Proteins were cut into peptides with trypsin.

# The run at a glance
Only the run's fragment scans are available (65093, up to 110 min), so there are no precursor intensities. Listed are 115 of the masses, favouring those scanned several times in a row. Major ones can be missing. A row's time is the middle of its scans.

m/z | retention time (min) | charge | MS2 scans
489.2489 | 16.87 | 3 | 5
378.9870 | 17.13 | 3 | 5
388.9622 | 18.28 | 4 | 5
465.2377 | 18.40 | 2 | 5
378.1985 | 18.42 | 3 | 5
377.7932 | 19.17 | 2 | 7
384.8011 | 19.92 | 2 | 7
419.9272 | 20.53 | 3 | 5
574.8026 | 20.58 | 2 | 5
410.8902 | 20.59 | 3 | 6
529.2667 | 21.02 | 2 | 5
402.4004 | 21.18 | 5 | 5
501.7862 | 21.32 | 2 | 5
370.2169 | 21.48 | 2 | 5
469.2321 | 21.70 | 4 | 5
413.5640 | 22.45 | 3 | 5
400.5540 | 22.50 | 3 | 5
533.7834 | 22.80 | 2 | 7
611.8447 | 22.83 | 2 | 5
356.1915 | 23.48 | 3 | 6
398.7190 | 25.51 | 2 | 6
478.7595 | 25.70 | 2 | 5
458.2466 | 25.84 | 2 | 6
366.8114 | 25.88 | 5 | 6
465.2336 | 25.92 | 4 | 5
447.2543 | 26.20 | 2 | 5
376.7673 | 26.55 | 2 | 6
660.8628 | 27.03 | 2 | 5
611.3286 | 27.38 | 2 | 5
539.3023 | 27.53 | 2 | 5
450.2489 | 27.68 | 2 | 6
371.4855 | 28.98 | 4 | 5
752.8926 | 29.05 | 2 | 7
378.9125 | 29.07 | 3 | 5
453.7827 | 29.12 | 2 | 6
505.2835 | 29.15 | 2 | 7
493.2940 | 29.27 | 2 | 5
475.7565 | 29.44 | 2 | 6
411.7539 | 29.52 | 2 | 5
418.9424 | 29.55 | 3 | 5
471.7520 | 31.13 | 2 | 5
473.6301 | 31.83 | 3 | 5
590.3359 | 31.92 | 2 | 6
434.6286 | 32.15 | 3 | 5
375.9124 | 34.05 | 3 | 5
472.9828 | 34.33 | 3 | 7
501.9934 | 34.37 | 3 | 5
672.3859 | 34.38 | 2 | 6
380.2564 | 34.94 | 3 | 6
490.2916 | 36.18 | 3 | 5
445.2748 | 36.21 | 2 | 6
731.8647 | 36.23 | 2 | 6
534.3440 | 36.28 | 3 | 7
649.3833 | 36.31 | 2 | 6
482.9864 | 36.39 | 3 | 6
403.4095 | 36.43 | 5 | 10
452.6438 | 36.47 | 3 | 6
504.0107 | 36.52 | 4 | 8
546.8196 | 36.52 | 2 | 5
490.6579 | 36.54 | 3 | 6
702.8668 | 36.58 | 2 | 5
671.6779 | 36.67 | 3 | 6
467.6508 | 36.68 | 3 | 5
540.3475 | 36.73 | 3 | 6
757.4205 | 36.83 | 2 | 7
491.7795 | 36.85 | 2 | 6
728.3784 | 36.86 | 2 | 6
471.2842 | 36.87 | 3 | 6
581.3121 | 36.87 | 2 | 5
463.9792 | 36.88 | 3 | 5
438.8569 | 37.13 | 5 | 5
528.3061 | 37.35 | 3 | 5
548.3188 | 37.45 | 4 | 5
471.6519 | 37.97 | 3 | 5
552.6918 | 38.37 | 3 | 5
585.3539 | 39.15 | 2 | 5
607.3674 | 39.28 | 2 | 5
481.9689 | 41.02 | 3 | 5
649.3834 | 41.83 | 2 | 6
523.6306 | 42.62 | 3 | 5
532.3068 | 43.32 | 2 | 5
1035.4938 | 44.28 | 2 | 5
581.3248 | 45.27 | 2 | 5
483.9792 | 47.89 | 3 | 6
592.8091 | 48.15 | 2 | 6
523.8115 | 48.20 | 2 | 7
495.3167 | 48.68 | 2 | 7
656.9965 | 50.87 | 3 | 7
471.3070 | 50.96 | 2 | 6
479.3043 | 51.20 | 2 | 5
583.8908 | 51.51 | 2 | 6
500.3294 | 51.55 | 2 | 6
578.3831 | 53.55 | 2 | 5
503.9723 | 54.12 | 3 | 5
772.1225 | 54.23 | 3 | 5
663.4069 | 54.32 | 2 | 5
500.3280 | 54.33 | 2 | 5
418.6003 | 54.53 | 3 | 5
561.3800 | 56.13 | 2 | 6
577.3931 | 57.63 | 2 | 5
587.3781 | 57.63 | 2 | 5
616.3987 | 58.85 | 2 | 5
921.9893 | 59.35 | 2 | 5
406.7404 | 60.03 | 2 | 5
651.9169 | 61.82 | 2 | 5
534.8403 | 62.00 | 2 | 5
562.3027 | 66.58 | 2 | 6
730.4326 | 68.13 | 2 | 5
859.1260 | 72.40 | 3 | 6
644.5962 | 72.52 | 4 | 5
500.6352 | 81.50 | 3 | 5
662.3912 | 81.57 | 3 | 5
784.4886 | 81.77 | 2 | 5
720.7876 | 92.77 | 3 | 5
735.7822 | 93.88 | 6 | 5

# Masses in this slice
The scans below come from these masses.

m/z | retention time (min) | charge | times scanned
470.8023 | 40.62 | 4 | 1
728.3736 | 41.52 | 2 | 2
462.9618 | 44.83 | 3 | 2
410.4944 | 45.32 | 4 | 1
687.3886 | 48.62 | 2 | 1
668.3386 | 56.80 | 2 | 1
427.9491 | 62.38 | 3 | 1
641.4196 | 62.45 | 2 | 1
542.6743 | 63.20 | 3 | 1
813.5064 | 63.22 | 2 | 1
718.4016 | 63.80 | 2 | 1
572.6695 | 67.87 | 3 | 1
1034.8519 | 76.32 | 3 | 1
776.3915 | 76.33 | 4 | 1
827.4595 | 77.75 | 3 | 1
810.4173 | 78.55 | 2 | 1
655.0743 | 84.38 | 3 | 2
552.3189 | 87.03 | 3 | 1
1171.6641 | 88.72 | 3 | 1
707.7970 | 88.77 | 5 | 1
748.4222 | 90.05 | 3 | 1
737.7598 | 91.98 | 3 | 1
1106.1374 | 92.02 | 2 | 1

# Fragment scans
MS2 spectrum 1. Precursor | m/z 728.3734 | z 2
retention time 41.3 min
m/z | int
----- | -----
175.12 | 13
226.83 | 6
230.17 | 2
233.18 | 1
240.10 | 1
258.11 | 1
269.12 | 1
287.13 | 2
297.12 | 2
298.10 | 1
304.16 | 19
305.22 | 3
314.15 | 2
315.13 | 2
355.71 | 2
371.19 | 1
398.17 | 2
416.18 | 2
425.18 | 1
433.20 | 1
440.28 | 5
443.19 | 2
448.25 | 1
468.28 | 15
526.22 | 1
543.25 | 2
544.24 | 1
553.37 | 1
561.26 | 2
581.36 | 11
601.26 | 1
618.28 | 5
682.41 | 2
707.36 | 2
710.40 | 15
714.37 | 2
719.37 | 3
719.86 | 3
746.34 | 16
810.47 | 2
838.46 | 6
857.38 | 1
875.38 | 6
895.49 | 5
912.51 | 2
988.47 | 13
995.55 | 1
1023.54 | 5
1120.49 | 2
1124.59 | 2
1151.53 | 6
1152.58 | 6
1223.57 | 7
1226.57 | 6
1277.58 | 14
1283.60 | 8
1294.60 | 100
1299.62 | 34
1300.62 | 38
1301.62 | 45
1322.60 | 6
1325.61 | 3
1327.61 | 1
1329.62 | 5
Marked peaks:
175.12: y1 +R
304.16: y2 +E
433.20: y3 +E
561.26: y4 +Q
618.28: y5 +G
746.34: y6 +Q
875.38: y7 +E
988.47: y8 +L
468.28: b1 +[TMTpro]-Y
581.36: b2 +L
710.40: b3 +E
838.46: b4 +Q
895.49: b5 +G
1023.54: b6 +Q
1152.58: b7 +E
287.13: y2-17
416.18: y3-17
543.25: y4-18
544.24: y4-17
601.26: y5-17
857.38: y7-18
440.28: a1
553.37: a2
682.41: a3
810.47: a4
995.55: a6
1124.59: a7
719.37: precursor-18^2
719.86: precursor-17^2
297.12: internal EQG-18
314.15: internal QGQ
315.13: internal EQG
371.19: internal LEQ
443.19: internal EQGQ
305.22: cleaved tag
Leading candidate: [TMTpro]-YLEQGQEER [near certain]

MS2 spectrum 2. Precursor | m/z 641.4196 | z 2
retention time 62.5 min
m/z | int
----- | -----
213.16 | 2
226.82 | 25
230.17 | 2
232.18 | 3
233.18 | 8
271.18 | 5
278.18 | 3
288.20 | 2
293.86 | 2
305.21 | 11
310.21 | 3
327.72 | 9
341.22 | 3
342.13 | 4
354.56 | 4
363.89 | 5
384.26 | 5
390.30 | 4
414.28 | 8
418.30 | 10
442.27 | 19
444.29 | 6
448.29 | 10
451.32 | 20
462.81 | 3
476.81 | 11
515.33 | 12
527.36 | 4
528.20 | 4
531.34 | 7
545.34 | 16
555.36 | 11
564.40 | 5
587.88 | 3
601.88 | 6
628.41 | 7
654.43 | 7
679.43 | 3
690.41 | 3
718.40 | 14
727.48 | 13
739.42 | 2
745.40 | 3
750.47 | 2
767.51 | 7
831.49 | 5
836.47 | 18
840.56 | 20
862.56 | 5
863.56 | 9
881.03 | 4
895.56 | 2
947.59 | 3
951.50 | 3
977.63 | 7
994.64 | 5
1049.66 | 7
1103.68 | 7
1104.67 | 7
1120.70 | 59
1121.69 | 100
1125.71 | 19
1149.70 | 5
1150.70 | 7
Marked peaks:
288.20: y2 +LR
444.29: y4 +GV
515.33: y5 +A
628.41: y6 +I
727.48: y7 +V
840.56: y8 +I
442.27: b1 +[TMTpro]-H
555.36: b2 +I
654.43: b3 +V
767.51: b4 +I
384.26: b4^2
895.56: b6 +AG
448.29: b6^2
994.64: b7 +V
271.18: y2-17
414.28: a1
527.36: a2
341.22: internal VIAG
305.21: cleaved tag
Leading candidate: [TMTpro]-HIVIAGVLR [near certain]

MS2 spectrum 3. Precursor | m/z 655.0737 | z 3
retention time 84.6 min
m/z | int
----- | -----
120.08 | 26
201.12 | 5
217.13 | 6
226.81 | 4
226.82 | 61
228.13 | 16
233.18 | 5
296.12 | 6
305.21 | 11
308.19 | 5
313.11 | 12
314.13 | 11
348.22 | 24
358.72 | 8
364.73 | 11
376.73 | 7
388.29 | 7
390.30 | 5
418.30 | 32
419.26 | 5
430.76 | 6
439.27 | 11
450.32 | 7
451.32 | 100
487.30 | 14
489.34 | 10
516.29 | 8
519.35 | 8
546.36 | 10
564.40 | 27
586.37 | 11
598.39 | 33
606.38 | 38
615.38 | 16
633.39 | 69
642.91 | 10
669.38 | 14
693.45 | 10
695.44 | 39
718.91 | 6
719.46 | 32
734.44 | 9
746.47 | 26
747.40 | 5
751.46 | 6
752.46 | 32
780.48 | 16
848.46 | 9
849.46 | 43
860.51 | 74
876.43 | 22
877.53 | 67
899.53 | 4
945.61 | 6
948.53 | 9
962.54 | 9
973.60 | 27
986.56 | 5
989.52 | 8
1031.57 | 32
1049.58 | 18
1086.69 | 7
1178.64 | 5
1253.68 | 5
Marked peaks:
451.32: y1 +K[TMTpro]
564.40: y2 +I
693.45: y3 +E
780.48: y4 +S
877.53: y5 +P
439.27: y5^2
418.30: b1 +[TMTpro]-I
489.34: b2 +A
546.36: b3 +G
633.39: b4 +S
746.47: b5 +I
860.51: b6 +N
973.60: b7 +L
1086.69: b8 +L
487.30: y6-17^2
615.38: b4-18
390.30: a1
945.61: a7
201.12: internal SI
228.13: internal IN
296.12: internal PSE-18
314.13: internal PSE
305.21: cleaved tag
Leading candidate: [TMTpro]-IAGSINLLPSEIK[TMTpro] [near certain]

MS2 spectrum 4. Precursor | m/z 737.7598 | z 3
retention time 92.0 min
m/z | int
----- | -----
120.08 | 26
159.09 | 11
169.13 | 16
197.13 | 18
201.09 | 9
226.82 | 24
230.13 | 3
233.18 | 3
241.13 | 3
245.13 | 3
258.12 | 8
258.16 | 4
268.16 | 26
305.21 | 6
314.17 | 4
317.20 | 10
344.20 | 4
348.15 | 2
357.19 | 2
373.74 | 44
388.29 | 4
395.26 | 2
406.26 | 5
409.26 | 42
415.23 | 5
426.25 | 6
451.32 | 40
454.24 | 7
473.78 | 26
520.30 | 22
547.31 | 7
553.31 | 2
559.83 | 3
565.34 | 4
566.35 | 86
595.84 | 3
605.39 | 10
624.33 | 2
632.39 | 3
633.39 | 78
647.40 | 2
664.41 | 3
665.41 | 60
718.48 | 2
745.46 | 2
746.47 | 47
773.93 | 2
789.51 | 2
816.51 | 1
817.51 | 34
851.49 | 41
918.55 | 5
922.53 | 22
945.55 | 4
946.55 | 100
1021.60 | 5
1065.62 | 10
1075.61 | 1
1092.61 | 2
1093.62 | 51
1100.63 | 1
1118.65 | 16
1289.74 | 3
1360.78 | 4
Marked peaks:
451.32: y1 +K[TMTpro]
566.35: y2 +D
665.41: y3 +V
851.49: y4 +W
426.25: y4^2
922.53: y5 +A
1021.60: y6 +V
1118.65: y7 +P
559.83: y7^2
406.26: b1 +[TMTpro]-T
520.30: b2 +N
633.39: b3 +I
746.47: b4 +L
817.51: b5 +A
946.55: b6 +E
1093.62: b7 +F
1289.74: b9 +PV
1360.78: b10 +A
647.40: y3-18
1100.63: y7-18
1075.61: b7-18
605.39: a3
718.48: a4
789.51: a5
918.55: a6
1065.62: a7
169.13: internal PV-28
197.13: internal PV
201.09: internal AE
230.13: internal AW-28
245.13: internal FP
258.12: internal AW
268.16: internal PVA
314.17: internal LAE
344.20: internal FPV
348.15: internal AEF
357.19: internal VAW
415.23: internal FPVA
454.24: internal PVAW
553.31: internal PVAWV
120.08: immonium F
159.09: immonium W
305.21: cleaved tag
Leading candidate: [TMTpro]-TNILAEFPVAWVDK[TMTpro] [near certain]

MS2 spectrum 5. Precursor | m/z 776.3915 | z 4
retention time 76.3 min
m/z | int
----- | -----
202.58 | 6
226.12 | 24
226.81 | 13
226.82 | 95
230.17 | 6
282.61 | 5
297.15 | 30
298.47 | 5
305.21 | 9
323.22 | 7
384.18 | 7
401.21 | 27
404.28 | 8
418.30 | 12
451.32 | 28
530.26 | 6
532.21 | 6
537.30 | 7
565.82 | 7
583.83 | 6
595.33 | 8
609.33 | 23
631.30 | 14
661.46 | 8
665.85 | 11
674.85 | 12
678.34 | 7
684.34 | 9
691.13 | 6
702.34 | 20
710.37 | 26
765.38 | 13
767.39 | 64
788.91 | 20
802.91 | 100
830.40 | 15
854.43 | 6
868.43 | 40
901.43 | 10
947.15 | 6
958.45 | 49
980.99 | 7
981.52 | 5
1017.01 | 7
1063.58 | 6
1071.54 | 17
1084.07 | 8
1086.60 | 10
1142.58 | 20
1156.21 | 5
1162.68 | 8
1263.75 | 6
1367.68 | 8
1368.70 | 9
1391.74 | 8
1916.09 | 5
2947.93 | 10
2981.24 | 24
Marked peaks:
401.21: y3 +PER
530.26: y4 +E
631.30: y5 +T
702.34: y6 +A
830.40: y7 +Q
901.43: y8 +A
958.45: y9 +G
1071.54: y10 +L
1142.58: y11 +A
1367.68: y13 +PQ
684.34: y13^2
418.30: b1 +[TMTpro]-L
537.30: b7^2
565.82: b8^2 +G
609.33: b9^2 +S
674.85: b10^2 +M
710.37: b11^2 +A
767.39: b12^2 +N
802.91: b13^2 +A
868.43: b14^2 +M
980.99: b16^2 +PQ
384.18: y3-17
665.85: b10-18^2
226.12: internal PQ
297.15: internal PQA
305.21: cleaved tag
1368.70: y13+i
Leading candidate: [TMTpro]-LLGSFNHGSMANAMPQALGAQATEPER [near certain]

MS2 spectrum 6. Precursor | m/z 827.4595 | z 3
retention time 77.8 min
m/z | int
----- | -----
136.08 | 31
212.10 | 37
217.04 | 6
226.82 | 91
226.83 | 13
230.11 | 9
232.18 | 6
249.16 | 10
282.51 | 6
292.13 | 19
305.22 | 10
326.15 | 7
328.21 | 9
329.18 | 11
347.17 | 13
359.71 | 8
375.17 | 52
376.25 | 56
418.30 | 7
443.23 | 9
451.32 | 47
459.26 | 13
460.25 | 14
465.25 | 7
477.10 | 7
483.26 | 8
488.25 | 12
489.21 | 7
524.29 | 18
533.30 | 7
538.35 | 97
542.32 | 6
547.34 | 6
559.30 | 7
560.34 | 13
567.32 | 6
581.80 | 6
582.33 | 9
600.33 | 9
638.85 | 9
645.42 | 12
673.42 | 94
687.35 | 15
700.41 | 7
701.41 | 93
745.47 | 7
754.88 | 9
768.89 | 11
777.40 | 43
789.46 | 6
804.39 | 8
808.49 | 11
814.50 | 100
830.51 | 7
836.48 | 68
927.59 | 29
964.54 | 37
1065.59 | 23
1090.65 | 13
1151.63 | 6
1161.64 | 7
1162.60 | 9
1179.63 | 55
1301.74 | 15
Marked peaks:
451.32: y1 +K[TMTpro]
538.35: y2 +S
701.41: y3 +Y
814.50: y4 +L
927.59: y5 +I
1090.65: y6 +Y
1301.74: y8 +PN
376.25: b1 +[TMTpro]-A
560.34: b3 +PS
673.42: b4 +L
836.48: b5 +Y
964.54: b6 +Q
1065.59: b7 +T
1179.63: b8 +N
542.32: b3-18
1162.60: b8-17
645.42: a4
808.49: a5
212.10: internal NP
230.11: internal QT
292.13: internal YQ
326.15: internal NPN
375.17: internal PNY
488.25: internal PNYI
489.21: internal NPNY
136.08: immonium Y
305.22: cleaved tag
Leading candidate: [TMTpro]-APSLYQTNPNYILYSK[TMTpro] [very likely]

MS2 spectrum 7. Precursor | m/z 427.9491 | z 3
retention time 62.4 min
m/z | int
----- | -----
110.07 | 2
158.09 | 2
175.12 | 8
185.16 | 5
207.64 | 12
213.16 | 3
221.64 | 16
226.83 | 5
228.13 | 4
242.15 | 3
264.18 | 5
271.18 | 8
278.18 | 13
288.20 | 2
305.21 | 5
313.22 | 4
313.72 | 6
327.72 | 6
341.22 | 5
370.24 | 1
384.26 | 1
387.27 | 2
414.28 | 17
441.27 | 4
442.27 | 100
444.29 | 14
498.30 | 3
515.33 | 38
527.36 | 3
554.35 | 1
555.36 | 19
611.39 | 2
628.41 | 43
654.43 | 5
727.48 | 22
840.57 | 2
Same neutral mass as scan 2, in a different charge state and at about the same time. Recurring here: that scan's b3, b4^2, y2, y4, y5, y6, y7 and y8.
Marked peaks:
175.12: y1 +R
288.20: y2 +L
387.27: y3 +V
444.29: y4 +G
515.33: y5 +A
628.41: y6 +I
727.48: y7 +V
840.57: y8 +I
442.27: b1 +[TMTpro]-H
221.64: b1^2
555.36: b2 +I
278.18: b2^2
654.43: b3 +V
327.72: b3^2
384.26: b4^2 +I
158.09: y1-17
271.18: y2-17
370.24: y3-17
498.30: y5-17
611.39: y6-17
414.28: a1
527.36: a2
185.16: internal IV-28
213.16: internal IV
228.13: internal AGV
242.15: internal IAG
341.22: internal VIAG
110.07: immonium H
305.21: cleaved tag
Leading candidate: [TMTpro]-HIVIAGVLR [near certain]

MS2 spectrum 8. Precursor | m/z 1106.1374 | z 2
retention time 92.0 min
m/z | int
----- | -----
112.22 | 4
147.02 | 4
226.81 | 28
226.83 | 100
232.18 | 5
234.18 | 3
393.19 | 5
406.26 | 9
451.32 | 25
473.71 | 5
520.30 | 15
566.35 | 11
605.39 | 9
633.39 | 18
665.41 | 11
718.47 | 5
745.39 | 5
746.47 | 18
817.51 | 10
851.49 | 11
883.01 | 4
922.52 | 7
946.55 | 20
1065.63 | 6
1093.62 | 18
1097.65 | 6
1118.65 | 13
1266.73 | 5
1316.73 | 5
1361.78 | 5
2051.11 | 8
The same neutral mass as scan 4, at another charge and at about the same time. Recurring here: that scan's b6, b7, y1, y2, y3, y4, y5 and y7.
Marked peaks:
451.32: y1 +K[TMTpro]
566.35: y2 +D
665.41: y3 +V
851.49: y4 +W
922.52: y5 +A
1118.65: y7 +PV
406.26: b1 +[TMTpro]-T
520.30: b2 +N
633.39: b3 +I
746.47: b4 +L
817.51: b5 +A
946.55: b6 +E
1093.62: b7 +F
605.39: a3
718.47: a4
1065.63: a7
Leading candidate: [TMTpro]-TNILAEFPVAWVDK[TMTpro] [near certain]

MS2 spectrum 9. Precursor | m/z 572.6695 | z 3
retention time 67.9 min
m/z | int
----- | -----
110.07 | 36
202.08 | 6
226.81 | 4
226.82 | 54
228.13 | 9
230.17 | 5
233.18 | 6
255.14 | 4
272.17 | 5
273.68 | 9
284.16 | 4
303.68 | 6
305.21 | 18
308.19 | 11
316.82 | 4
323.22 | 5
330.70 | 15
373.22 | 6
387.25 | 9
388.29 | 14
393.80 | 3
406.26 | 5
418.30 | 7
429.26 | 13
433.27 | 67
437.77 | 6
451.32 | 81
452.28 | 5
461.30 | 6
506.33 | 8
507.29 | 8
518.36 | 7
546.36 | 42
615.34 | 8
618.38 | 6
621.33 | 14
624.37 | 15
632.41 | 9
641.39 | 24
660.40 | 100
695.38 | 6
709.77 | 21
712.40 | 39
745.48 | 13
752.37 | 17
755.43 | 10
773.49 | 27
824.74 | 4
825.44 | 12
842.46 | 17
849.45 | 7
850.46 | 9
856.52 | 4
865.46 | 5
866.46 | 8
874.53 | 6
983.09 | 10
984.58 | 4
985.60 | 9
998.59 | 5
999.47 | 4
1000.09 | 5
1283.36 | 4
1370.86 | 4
Marked peaks:
451.32: y1 +K[TMTpro]
641.39: y2 +W[Trp->Kynurenin]
755.43: y3 +N
842.46: y4 +S
433.27: b1 +[TMTpro]-Q
546.36: b2 +L
660.40: b3 +N
773.49: b4 +L
874.53: b5 +T
624.37: y2-17
825.44: y4-17
856.52: b5-18
518.36: a2
632.41: a3
745.48: a4
202.08: internal SN
228.13: internal LN
305.21: cleaved tag
Leading candidate: [TMTpro]-QLNLTSNW[Trp->Kynurenin]K[TMTpro] [very likely]

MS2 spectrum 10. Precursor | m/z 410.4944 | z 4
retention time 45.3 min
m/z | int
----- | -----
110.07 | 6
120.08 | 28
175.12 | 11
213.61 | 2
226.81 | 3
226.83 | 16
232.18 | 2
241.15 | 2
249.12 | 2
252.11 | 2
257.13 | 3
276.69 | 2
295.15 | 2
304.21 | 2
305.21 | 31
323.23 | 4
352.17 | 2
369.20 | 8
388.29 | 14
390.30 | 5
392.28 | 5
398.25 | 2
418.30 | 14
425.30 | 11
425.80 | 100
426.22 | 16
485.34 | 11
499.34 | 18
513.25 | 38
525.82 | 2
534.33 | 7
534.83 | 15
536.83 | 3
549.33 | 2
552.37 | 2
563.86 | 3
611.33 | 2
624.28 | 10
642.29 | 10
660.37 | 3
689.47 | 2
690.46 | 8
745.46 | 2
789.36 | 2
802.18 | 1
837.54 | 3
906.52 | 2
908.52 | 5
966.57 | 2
Marked peaks:
175.12: y1 +R
369.20: y3 +GH
426.22: y4 +G
213.61: y4^2
513.25: y5 +S
257.13: y5^2
642.29: y6 +E
789.36: y7 +F
611.33: y8^2 +K[TMTpro]
418.30: b1 +[TMTpro]-L
425.80: b2^2 +K[TMTpro]
499.34: b3^2 +F
563.86: b4^2 +E
295.15: y2-17
352.17: y3-17
624.28: y6-18
390.30: a1
252.11: internal GGH
110.07: immonium H
120.08: immonium F
305.21: cleaved tag
Leading candidate: [TMTpro]-LK[TMTpro]FESGGHR [near certain]

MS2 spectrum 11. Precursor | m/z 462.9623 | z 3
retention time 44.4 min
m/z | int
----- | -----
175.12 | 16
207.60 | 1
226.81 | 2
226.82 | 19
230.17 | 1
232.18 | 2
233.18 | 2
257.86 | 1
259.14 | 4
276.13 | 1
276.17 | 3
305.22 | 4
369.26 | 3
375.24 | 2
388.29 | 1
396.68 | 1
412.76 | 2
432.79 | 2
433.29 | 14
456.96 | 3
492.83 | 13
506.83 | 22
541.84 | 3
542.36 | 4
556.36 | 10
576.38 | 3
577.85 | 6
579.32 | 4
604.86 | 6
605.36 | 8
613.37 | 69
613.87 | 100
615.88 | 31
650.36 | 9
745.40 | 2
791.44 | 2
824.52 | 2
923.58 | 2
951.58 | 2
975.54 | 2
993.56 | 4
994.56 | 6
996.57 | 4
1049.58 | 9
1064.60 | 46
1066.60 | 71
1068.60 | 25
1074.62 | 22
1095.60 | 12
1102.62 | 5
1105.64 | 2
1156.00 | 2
Marked peaks:
175.12: y1 +R
276.17: y2 +T
375.24: y3 +V
579.32: y5 +GF
650.36: y6 +A
369.26: b1^2 +[TMTpro]-K[TMTpro]
433.29: b3^2 +AG
506.83: b4^2 +F
556.36: b5^2 +V
259.14: y2-17
456.96: precursor-18^3
305.22: cleaved tag
Leading candidate: [TMTpro]-K[TMTpro]AGFVTR [very likely]

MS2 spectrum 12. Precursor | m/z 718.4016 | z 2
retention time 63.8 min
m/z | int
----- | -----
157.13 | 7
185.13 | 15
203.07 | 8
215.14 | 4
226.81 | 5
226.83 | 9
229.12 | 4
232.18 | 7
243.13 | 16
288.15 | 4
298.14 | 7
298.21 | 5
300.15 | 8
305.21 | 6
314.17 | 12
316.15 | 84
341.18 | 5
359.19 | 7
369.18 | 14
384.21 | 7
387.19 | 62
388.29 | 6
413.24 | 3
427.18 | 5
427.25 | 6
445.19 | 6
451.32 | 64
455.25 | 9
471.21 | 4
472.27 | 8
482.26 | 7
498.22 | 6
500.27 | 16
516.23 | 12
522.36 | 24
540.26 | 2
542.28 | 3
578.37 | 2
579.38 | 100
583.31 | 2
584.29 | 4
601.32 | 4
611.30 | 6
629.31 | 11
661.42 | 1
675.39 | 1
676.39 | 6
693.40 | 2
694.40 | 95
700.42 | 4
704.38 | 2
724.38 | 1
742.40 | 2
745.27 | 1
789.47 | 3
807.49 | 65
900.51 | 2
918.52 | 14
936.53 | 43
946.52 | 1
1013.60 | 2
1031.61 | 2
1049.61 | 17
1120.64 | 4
Marked peaks:
451.32: y1 +K[TMTpro]
522.36: y2 +A
579.38: y3 +G
694.40: y4 +D
807.49: y5 +L
936.53: y6 +E
1049.61: y7 +L
1120.64: y8 +A
203.07: b2 +SD
316.15: b3 +L
387.19: b4 +A
500.27: b5 +L
629.31: b6 +E
742.40: b7 +L
676.39: y4-18
789.47: y5-18
918.52: y6-18
1031.61: y7-18
298.14: b3-18
369.18: b4-18
482.26: b5-18
611.30: b6-18
724.38: b7-18
288.15: a3
359.19: a4
472.27: a5
601.32: a6
157.13: internal LA-28
185.13: internal LA
215.14: internal LE-28
229.12: internal DL
243.13: internal LE
298.21: internal LAL
300.15: internal DLA
314.17: internal ALE
413.24: internal DLAL
427.25: internal LALE
305.21: cleaved tag
Leading candidate: SDLALELDGAK[TMTpro] [near certain]

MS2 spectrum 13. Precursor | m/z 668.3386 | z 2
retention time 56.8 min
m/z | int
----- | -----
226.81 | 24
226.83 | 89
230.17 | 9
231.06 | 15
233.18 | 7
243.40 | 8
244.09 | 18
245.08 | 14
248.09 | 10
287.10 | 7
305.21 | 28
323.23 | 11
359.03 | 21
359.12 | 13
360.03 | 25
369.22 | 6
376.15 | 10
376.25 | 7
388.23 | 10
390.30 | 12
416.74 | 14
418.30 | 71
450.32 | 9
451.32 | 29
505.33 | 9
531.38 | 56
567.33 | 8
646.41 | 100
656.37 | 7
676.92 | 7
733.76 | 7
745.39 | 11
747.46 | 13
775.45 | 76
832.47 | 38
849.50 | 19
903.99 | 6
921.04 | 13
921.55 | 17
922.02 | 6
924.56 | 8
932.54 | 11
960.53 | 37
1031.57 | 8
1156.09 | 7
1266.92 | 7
Marked peaks:
248.09: y2 +DN
376.15: y4 +AG
418.30: b1 +[TMTpro]-L
531.38: b2 +L
646.41: b3 +D
775.45: b4 +E
832.47: b5 +G
960.53: b6 +Q
1031.57: b7 +A
231.06: y2-17
287.10: y3-18
359.12: y4-17
390.30: a1
747.46: a4
932.54: a6
244.09: internal AGD
245.08: internal DE
305.21: cleaved tag
Leading candidate: [TMTpro]-LLDEGQAGDN [near certain]

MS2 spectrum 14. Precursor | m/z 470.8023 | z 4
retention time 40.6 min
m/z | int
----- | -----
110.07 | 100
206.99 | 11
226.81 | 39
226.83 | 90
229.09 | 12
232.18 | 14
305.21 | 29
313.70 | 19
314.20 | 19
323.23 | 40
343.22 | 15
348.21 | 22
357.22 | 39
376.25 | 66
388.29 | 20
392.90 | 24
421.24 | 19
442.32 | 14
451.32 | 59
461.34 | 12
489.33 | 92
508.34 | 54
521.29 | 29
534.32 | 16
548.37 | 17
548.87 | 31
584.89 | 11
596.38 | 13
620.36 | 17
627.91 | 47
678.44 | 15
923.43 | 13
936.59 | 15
Marked peaks:
451.32: y1 +K[TMTpro]
442.32: y2^2 +K[TMTpro]
548.87: y5^2 +GGV
627.91: y7^2 +SA
376.25: b1 +[TMTpro]-A
489.33: b2 +I
313.70: b3^2 +H
357.22: b4^2 +S
421.24: b6^2 +AG
348.21: b4-18^2
461.34: a2
110.07: immonium H
305.21: cleaved tag
Leading candidate: [TMTpro]-AIHSAGGVK[TMTpro]K[TMTpro] [near certain]

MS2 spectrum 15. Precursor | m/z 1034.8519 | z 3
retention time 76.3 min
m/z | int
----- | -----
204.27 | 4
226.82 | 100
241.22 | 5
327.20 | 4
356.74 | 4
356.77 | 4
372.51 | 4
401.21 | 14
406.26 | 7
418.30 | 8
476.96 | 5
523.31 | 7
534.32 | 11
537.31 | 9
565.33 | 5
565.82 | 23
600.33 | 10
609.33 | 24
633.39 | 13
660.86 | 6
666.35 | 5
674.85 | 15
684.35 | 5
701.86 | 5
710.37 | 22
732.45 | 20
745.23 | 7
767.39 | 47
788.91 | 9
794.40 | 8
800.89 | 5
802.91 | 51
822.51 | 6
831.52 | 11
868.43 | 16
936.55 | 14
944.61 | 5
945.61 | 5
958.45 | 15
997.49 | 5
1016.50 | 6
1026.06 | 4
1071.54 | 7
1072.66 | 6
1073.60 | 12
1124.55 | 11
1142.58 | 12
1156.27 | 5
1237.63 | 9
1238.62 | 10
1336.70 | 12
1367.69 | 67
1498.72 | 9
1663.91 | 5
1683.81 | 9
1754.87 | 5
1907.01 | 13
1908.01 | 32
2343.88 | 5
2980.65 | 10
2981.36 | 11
The same neutral mass as scan 5, in a different charge state and at about the same time. Shared peaks include that scan's b13^2, b14^2, y3, y9, y10, y11, y13 and y13^2.
Marked peaks:
401.21: y3 +PER
958.45: y9
1071.54: y10 +L
1142.58: y11 +A
1367.69: y13 +PQ
684.35: y13^2
1498.72: y14 +M
1683.81: y16 +NA
418.30: b1 +[TMTpro]-L
822.51: b5
936.55: b6 +N
1073.60: b7 +H
537.31: b7^2
565.82: b8^2 +G
609.33: b9^2 +S
674.85: b10^2 +M
710.37: b11^2 +A
767.39: b12^2 +N
802.91: b13^2 +A
868.43: b14^2 +M
1016.50: b17^2 +PQA
600.33: b9-18^2
701.86: b11-17^2
794.40: b13-17^2
Leading candidate: [TMTpro]-LLGSFNHGSMANAMPQALGAQATEPER [near certain]
Probably mixed in: [TMTpro]-TQVVVLGAGPAGYSAAFR (2+, m/z 1034.58): b2 534.32, b3 633.39, b4 732.45, b5 831.52, b6 944.61, b8 1072.66, y12 1124.55, y13 1237.63, y14 1336.70

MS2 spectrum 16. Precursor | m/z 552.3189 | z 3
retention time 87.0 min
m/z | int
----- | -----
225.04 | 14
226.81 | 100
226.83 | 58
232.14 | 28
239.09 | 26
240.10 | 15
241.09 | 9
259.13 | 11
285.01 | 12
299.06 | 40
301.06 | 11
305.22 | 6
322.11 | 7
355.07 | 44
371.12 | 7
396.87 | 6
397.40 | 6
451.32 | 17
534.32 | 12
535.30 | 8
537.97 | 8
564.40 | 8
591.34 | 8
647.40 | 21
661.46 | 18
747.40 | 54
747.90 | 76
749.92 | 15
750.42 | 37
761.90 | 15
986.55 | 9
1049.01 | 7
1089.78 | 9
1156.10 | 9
Marked peaks: none made
Leading candidate: not identified

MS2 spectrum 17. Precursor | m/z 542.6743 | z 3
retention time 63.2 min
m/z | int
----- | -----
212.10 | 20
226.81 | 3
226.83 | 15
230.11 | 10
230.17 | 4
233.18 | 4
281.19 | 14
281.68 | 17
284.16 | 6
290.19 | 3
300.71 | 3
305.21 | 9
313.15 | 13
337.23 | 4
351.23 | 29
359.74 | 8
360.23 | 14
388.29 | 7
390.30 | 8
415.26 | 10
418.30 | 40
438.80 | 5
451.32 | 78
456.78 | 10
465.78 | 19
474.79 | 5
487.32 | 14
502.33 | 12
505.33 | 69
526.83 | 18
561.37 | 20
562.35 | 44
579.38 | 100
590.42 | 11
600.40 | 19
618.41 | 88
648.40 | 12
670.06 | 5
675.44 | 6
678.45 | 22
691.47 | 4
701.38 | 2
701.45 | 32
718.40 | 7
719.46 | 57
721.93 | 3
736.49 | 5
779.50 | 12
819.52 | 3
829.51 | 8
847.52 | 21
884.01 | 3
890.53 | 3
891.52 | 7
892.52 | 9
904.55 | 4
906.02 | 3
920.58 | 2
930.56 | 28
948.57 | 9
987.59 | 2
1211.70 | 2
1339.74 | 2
Marked peaks:
451.32: y1 +K[TMTpro]
579.38: y2 +Q
290.19: y2^2
678.45: y3 +V
779.50: y4 +T
418.30: b1 +[TMTpro]-I
505.33: b2 +S
618.41: b3 +L
719.46: b4 +T
847.52: b5 +Q
948.57: b6 +T
561.37: y2-18
562.35: y2-17
281.68: y2-17^2
890.53: y5-17
487.32: b2-18
600.40: b3-18
701.45: b4-18
829.51: b5-18
930.56: b6-18
390.30: a1
590.42: a3
691.47: a4
819.52: a5
212.10: internal TQ-18
230.11: internal TQ
305.21: cleaved tag
Leading candidate: [TMTpro]-ISLTQTVQK[TMTpro] [near certain]

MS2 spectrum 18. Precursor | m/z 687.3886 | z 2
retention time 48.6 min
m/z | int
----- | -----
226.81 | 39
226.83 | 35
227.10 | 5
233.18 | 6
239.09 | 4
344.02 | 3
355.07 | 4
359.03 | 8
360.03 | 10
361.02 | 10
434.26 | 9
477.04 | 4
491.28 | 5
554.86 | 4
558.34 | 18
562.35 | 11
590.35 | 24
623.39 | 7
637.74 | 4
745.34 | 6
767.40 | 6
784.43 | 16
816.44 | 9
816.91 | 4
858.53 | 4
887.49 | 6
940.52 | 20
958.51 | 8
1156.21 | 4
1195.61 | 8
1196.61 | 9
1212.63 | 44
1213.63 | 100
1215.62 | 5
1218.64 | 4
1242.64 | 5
Marked peaks:
558.34: y5
784.43: y7 +PE
940.52: y9 +GV
434.26: b1 +[TMTpro]-E
491.28: b2 +G
590.35: b3 +V
816.44: b5 +PE
887.49: b6 +A
958.51: b7 +A
767.40: y7-17
562.35: a3
Leading candidate: [TMTpro]-EGVPEAALQR [near certain]

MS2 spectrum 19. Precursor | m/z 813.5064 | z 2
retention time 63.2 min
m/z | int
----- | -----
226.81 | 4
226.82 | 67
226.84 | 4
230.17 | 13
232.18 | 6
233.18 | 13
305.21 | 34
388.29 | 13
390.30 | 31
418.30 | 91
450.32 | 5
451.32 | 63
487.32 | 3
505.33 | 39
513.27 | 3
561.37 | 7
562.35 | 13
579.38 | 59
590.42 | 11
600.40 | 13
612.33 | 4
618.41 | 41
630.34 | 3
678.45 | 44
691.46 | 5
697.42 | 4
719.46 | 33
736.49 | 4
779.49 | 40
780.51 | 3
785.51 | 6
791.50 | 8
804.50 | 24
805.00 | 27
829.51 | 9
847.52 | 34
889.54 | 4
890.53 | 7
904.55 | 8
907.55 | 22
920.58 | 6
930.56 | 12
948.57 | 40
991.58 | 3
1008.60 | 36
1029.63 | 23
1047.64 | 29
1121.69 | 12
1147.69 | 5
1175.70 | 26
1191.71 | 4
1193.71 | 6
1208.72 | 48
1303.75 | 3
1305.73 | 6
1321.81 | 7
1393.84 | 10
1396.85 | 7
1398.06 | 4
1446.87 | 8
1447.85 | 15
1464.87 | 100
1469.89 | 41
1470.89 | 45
Same neutral mass as scan 17, in a different charge state and at about the same time. Recurring here: scan 17's b3, b4, b5, b6, y1, y2, y3 and y4.
Marked peaks:
451.32: y1 +K[TMTpro]
579.38: y2 +Q
678.45: y3 +V
779.49: y4 +T
907.55: y5 +Q
1008.60: y6 +T
1121.69: y7 +L
1208.72: y8 +S
418.30: b1 +[TMTpro]-I
505.33: b2 +S
618.41: b3 +L
719.46: b4 +T
847.52: b5 +Q
948.57: b6 +T
1047.64: b7 +V
1175.70: b8 +Q
561.37: y2-18
562.35: y2-17
889.54: y5-18
890.53: y5-17
991.58: y6-17
487.32: b2-18
600.40: b3-18
829.51: b5-18
930.56: b6-18
1029.63: b7-18
390.30: a1
590.42: a3
691.46: a4
920.58: a6
804.50: precursor-18^2
805.00: precursor-17^2
305.21: cleaved tag
Leading candidate: [TMTpro]-ISLTQTVQK[TMTpro] [near certain]

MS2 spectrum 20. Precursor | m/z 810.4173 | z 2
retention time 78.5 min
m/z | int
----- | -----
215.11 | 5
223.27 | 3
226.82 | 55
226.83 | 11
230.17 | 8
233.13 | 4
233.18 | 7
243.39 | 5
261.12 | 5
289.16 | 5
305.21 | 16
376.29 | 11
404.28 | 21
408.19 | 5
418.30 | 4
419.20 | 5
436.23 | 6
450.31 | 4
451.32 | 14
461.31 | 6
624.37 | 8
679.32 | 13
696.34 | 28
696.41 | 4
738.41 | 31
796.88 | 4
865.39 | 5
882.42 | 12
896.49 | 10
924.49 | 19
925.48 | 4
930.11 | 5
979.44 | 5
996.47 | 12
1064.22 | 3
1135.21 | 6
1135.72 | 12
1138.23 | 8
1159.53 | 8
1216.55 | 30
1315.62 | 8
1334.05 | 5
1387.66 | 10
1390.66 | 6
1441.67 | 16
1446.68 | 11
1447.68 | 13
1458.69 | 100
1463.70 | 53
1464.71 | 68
Marked peaks:
289.16: y3 +GGR
436.23: y4 +F
696.34: y6 +PY
882.42: y7 +W
996.47: y8 +N
1159.53: y9 +Y
1216.55: y10 +G
404.28: b1 +[TMTpro]-V
461.31: b2 +G
624.37: b3 +Y
738.41: b4 +N
924.49: b5 +W
215.11: y2-17
419.20: y4-17
679.32: y6-17
865.39: y7-17
979.44: y8-17
376.29: a1
896.49: a5
408.19: internal PYF
305.21: cleaved tag
Leading candidate: [TMTpro]-VGYNWPYFGGR [near certain]

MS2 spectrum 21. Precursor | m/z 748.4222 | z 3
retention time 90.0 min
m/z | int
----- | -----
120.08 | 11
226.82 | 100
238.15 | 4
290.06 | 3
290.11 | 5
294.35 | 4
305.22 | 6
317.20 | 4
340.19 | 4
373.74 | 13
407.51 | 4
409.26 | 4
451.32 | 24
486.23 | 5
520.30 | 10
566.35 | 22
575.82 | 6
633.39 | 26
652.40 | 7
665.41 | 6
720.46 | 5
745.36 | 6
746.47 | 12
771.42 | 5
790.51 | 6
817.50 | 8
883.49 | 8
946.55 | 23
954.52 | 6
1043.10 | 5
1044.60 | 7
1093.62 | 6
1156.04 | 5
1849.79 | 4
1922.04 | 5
Against scan 8, the neutral mass is about 31.98 Da heavier. Shared peaks include scan 8's b3, b4, b5, b6, b7, y1, y2 and y3. Moved by the same mass: scan 8's y4 to 883.49, y5 to 954.52.
Marked peaks:
451.32: y1 +K[TMTpro]
566.35: y2 +D
665.41: y3 +V
883.49: y4 +W[Dioxidation]
954.52: y5 +A
575.82: y7^2 +PV
520.30: b2 +[TMTpro]-TN
633.39: b3 +I
746.47: b4 +L
817.50: b5 +A
946.55: b6 +E
1093.62: b7 +F
290.11: internal AW[Dioxidation]
486.23: internal PVAW[Dioxidation]
120.08: immonium F
305.22: cleaved tag
Leading candidate: [TMTpro]-TNILAEFPVAW[Dioxidation]VDK[TMTpro] [very likely]

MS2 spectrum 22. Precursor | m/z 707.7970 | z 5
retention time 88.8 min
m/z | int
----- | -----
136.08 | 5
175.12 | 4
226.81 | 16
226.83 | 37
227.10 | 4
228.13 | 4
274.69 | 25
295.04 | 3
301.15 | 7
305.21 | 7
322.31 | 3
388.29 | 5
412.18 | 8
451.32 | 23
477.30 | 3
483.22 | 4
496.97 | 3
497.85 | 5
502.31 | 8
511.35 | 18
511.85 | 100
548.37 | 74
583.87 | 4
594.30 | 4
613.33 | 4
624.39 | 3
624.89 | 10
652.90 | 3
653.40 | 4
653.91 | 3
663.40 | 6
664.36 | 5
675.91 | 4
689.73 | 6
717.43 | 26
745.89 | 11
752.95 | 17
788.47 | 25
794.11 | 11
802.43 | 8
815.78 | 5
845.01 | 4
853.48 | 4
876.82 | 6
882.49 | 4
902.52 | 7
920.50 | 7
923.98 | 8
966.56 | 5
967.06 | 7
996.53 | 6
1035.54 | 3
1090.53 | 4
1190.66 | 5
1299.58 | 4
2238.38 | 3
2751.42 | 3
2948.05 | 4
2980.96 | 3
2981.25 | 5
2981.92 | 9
Marked peaks:
451.32: y1 +K[TMTpro]
548.37: y2 +P
274.69: y2^2
664.36: y9^2
745.89: y10^2 +Y
802.43: y11^2 +L
923.98: y13^2 +DQ
477.30: b2 +[TMTpro]-AT
511.85: b4^2 +LK[TMTpro]
624.89: b6^2 +PE
653.40: b7^2 +G
717.43: b8^2 +Q
752.95: b9^2 +A
788.47: b10^2 +A
845.01: b11^2 +L
902.52: b12^2 +D
966.56: b13^2 +Q
227.10: internal PE
228.13: internal NL
412.18: internal PEGQ
483.22: internal PEGQA
136.08: immonium Y
305.21: cleaved tag
967.06: b13^2+i
Leading candidate: [TMTpro]-ATLK[TMTpro]PEGQAALDQLYSQLSNLDPK[TMTpro] and a sodium ion in place of a proton (+21.982 Da), position not fixed by the fragments [very likely]

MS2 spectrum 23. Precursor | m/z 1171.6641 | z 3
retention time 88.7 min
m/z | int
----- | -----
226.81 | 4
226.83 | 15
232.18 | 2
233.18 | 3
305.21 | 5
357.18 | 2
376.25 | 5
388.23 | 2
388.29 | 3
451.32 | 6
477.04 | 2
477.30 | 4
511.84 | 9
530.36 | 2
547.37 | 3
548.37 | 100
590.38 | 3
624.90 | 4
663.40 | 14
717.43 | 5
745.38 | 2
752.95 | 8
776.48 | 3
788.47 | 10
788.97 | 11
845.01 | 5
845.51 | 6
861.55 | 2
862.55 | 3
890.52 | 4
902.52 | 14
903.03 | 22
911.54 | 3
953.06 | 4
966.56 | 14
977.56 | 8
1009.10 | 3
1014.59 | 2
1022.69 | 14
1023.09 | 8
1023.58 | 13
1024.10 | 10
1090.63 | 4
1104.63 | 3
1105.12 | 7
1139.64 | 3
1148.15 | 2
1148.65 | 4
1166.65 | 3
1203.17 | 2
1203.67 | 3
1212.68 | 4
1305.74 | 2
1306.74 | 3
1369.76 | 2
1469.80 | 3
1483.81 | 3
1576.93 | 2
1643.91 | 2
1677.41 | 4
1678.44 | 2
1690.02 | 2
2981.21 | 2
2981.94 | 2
Relative to scan 22, the neutral mass is about 21.98 Da lighter. Shared peaks include scan 22's b8^2, b9^2, b10^2, b11^2, b12^2, b13^2, y1 and y2.
Marked peaks:
451.32: y1 +K[TMTpro]
548.37: y2 +P
663.40: y3 +D
776.48: y4 +L
890.52: y5 +N
977.56: y6 +S
1090.63: y7 +L
1305.74: y9 +SQ
376.25: b1 +[TMTpro]-A
477.30: b2 +T
590.38: b3 +L
1022.69: b4 +K[TMTpro]
511.84: b4^2
624.90: b6^2 +PE
717.43: b8^2 +GQ
752.95: b9^2 +A
788.47: b10^2 +A
845.01: b11^2 +L
902.52: b12^2 +D
966.56: b13^2 +Q
1023.09: b14^2 +L
1104.63: b15^2 +Y
1148.15: b16^2 +S
530.36: y2-18
1014.59: b14-17^2
1139.64: b16-17^2
1203.17: b17-18^2
1203.67: b17-17^2
357.18: internal LDQ
305.21: cleaved tag
788.97: b10^2+i
845.51: b11^2+i
903.03: b12^2+i
1105.12: b15^2+i
1148.65: b16^2+i
1306.74: y9+i
Leading candidate: [TMTpro]-ATLK[TMTpro]PEGQAALDQLYSQLSNLDPK[TMTpro] [near certain]

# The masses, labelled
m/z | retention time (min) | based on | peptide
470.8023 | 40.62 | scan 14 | [TMTpro]-AIHSAGGVK[TMTpro]K[TMTpro]
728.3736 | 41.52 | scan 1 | [TMTpro]-YLEQGQEER
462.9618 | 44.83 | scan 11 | [TMTpro]-K[TMTpro]AGFVTR
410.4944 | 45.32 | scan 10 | [TMTpro]-LK[TMTpro]FESGGHR
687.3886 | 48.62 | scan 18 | [TMTpro]-EGVPEAALQR
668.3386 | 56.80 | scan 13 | [TMTpro]-LLDEGQAGDN
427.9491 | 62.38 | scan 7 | [TMTpro]-HIVIAGVLR
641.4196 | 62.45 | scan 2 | [TMTpro]-HIVIAGVLR
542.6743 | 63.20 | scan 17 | [TMTpro]-ISLTQTVQK[TMTpro]
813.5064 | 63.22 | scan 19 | [TMTpro]-ISLTQTVQK[TMTpro]
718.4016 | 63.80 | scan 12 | SDLALELDGAK[TMTpro]
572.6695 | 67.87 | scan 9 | [TMTpro]-QLNLTSNW[Trp->Kynurenin]K[TMTpro]
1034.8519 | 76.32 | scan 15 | [TMTpro]-LLGSFNHGSMANAMPQALGAQATEPER
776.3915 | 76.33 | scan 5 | [TMTpro]-LLGSFNHGSMANAMPQALGAQATEPER
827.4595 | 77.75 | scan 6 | [TMTpro]-APSLYQTNPNYILYSK[TMTpro]
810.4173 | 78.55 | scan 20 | [TMTpro]-VGYNWPYFGGR
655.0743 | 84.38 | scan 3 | [TMTpro]-IAGSINLLPSEIK[TMTpro]
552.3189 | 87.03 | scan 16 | unknown
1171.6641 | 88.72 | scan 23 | [TMTpro]-ATLK[TMTpro]PEGQAALDQLYSQLSNLDPK[TMTpro]
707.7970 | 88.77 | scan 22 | [TMTpro]-ATLK[TMTpro]PEGQAALDQLYSQLSNLDPK[TMTpro] + a sodium ion in place of a proton (+21.982 Da) (site open)
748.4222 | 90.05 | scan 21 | [TMTpro]-TNILAEFPVAW[Dioxidation]VDK[TMTpro]
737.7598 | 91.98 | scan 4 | [TMTpro]-TNILAEFPVAWVDK[TMTpro]
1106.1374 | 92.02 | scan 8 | [TMTpro]-TNILAEFPVAWVDK[TMTpro]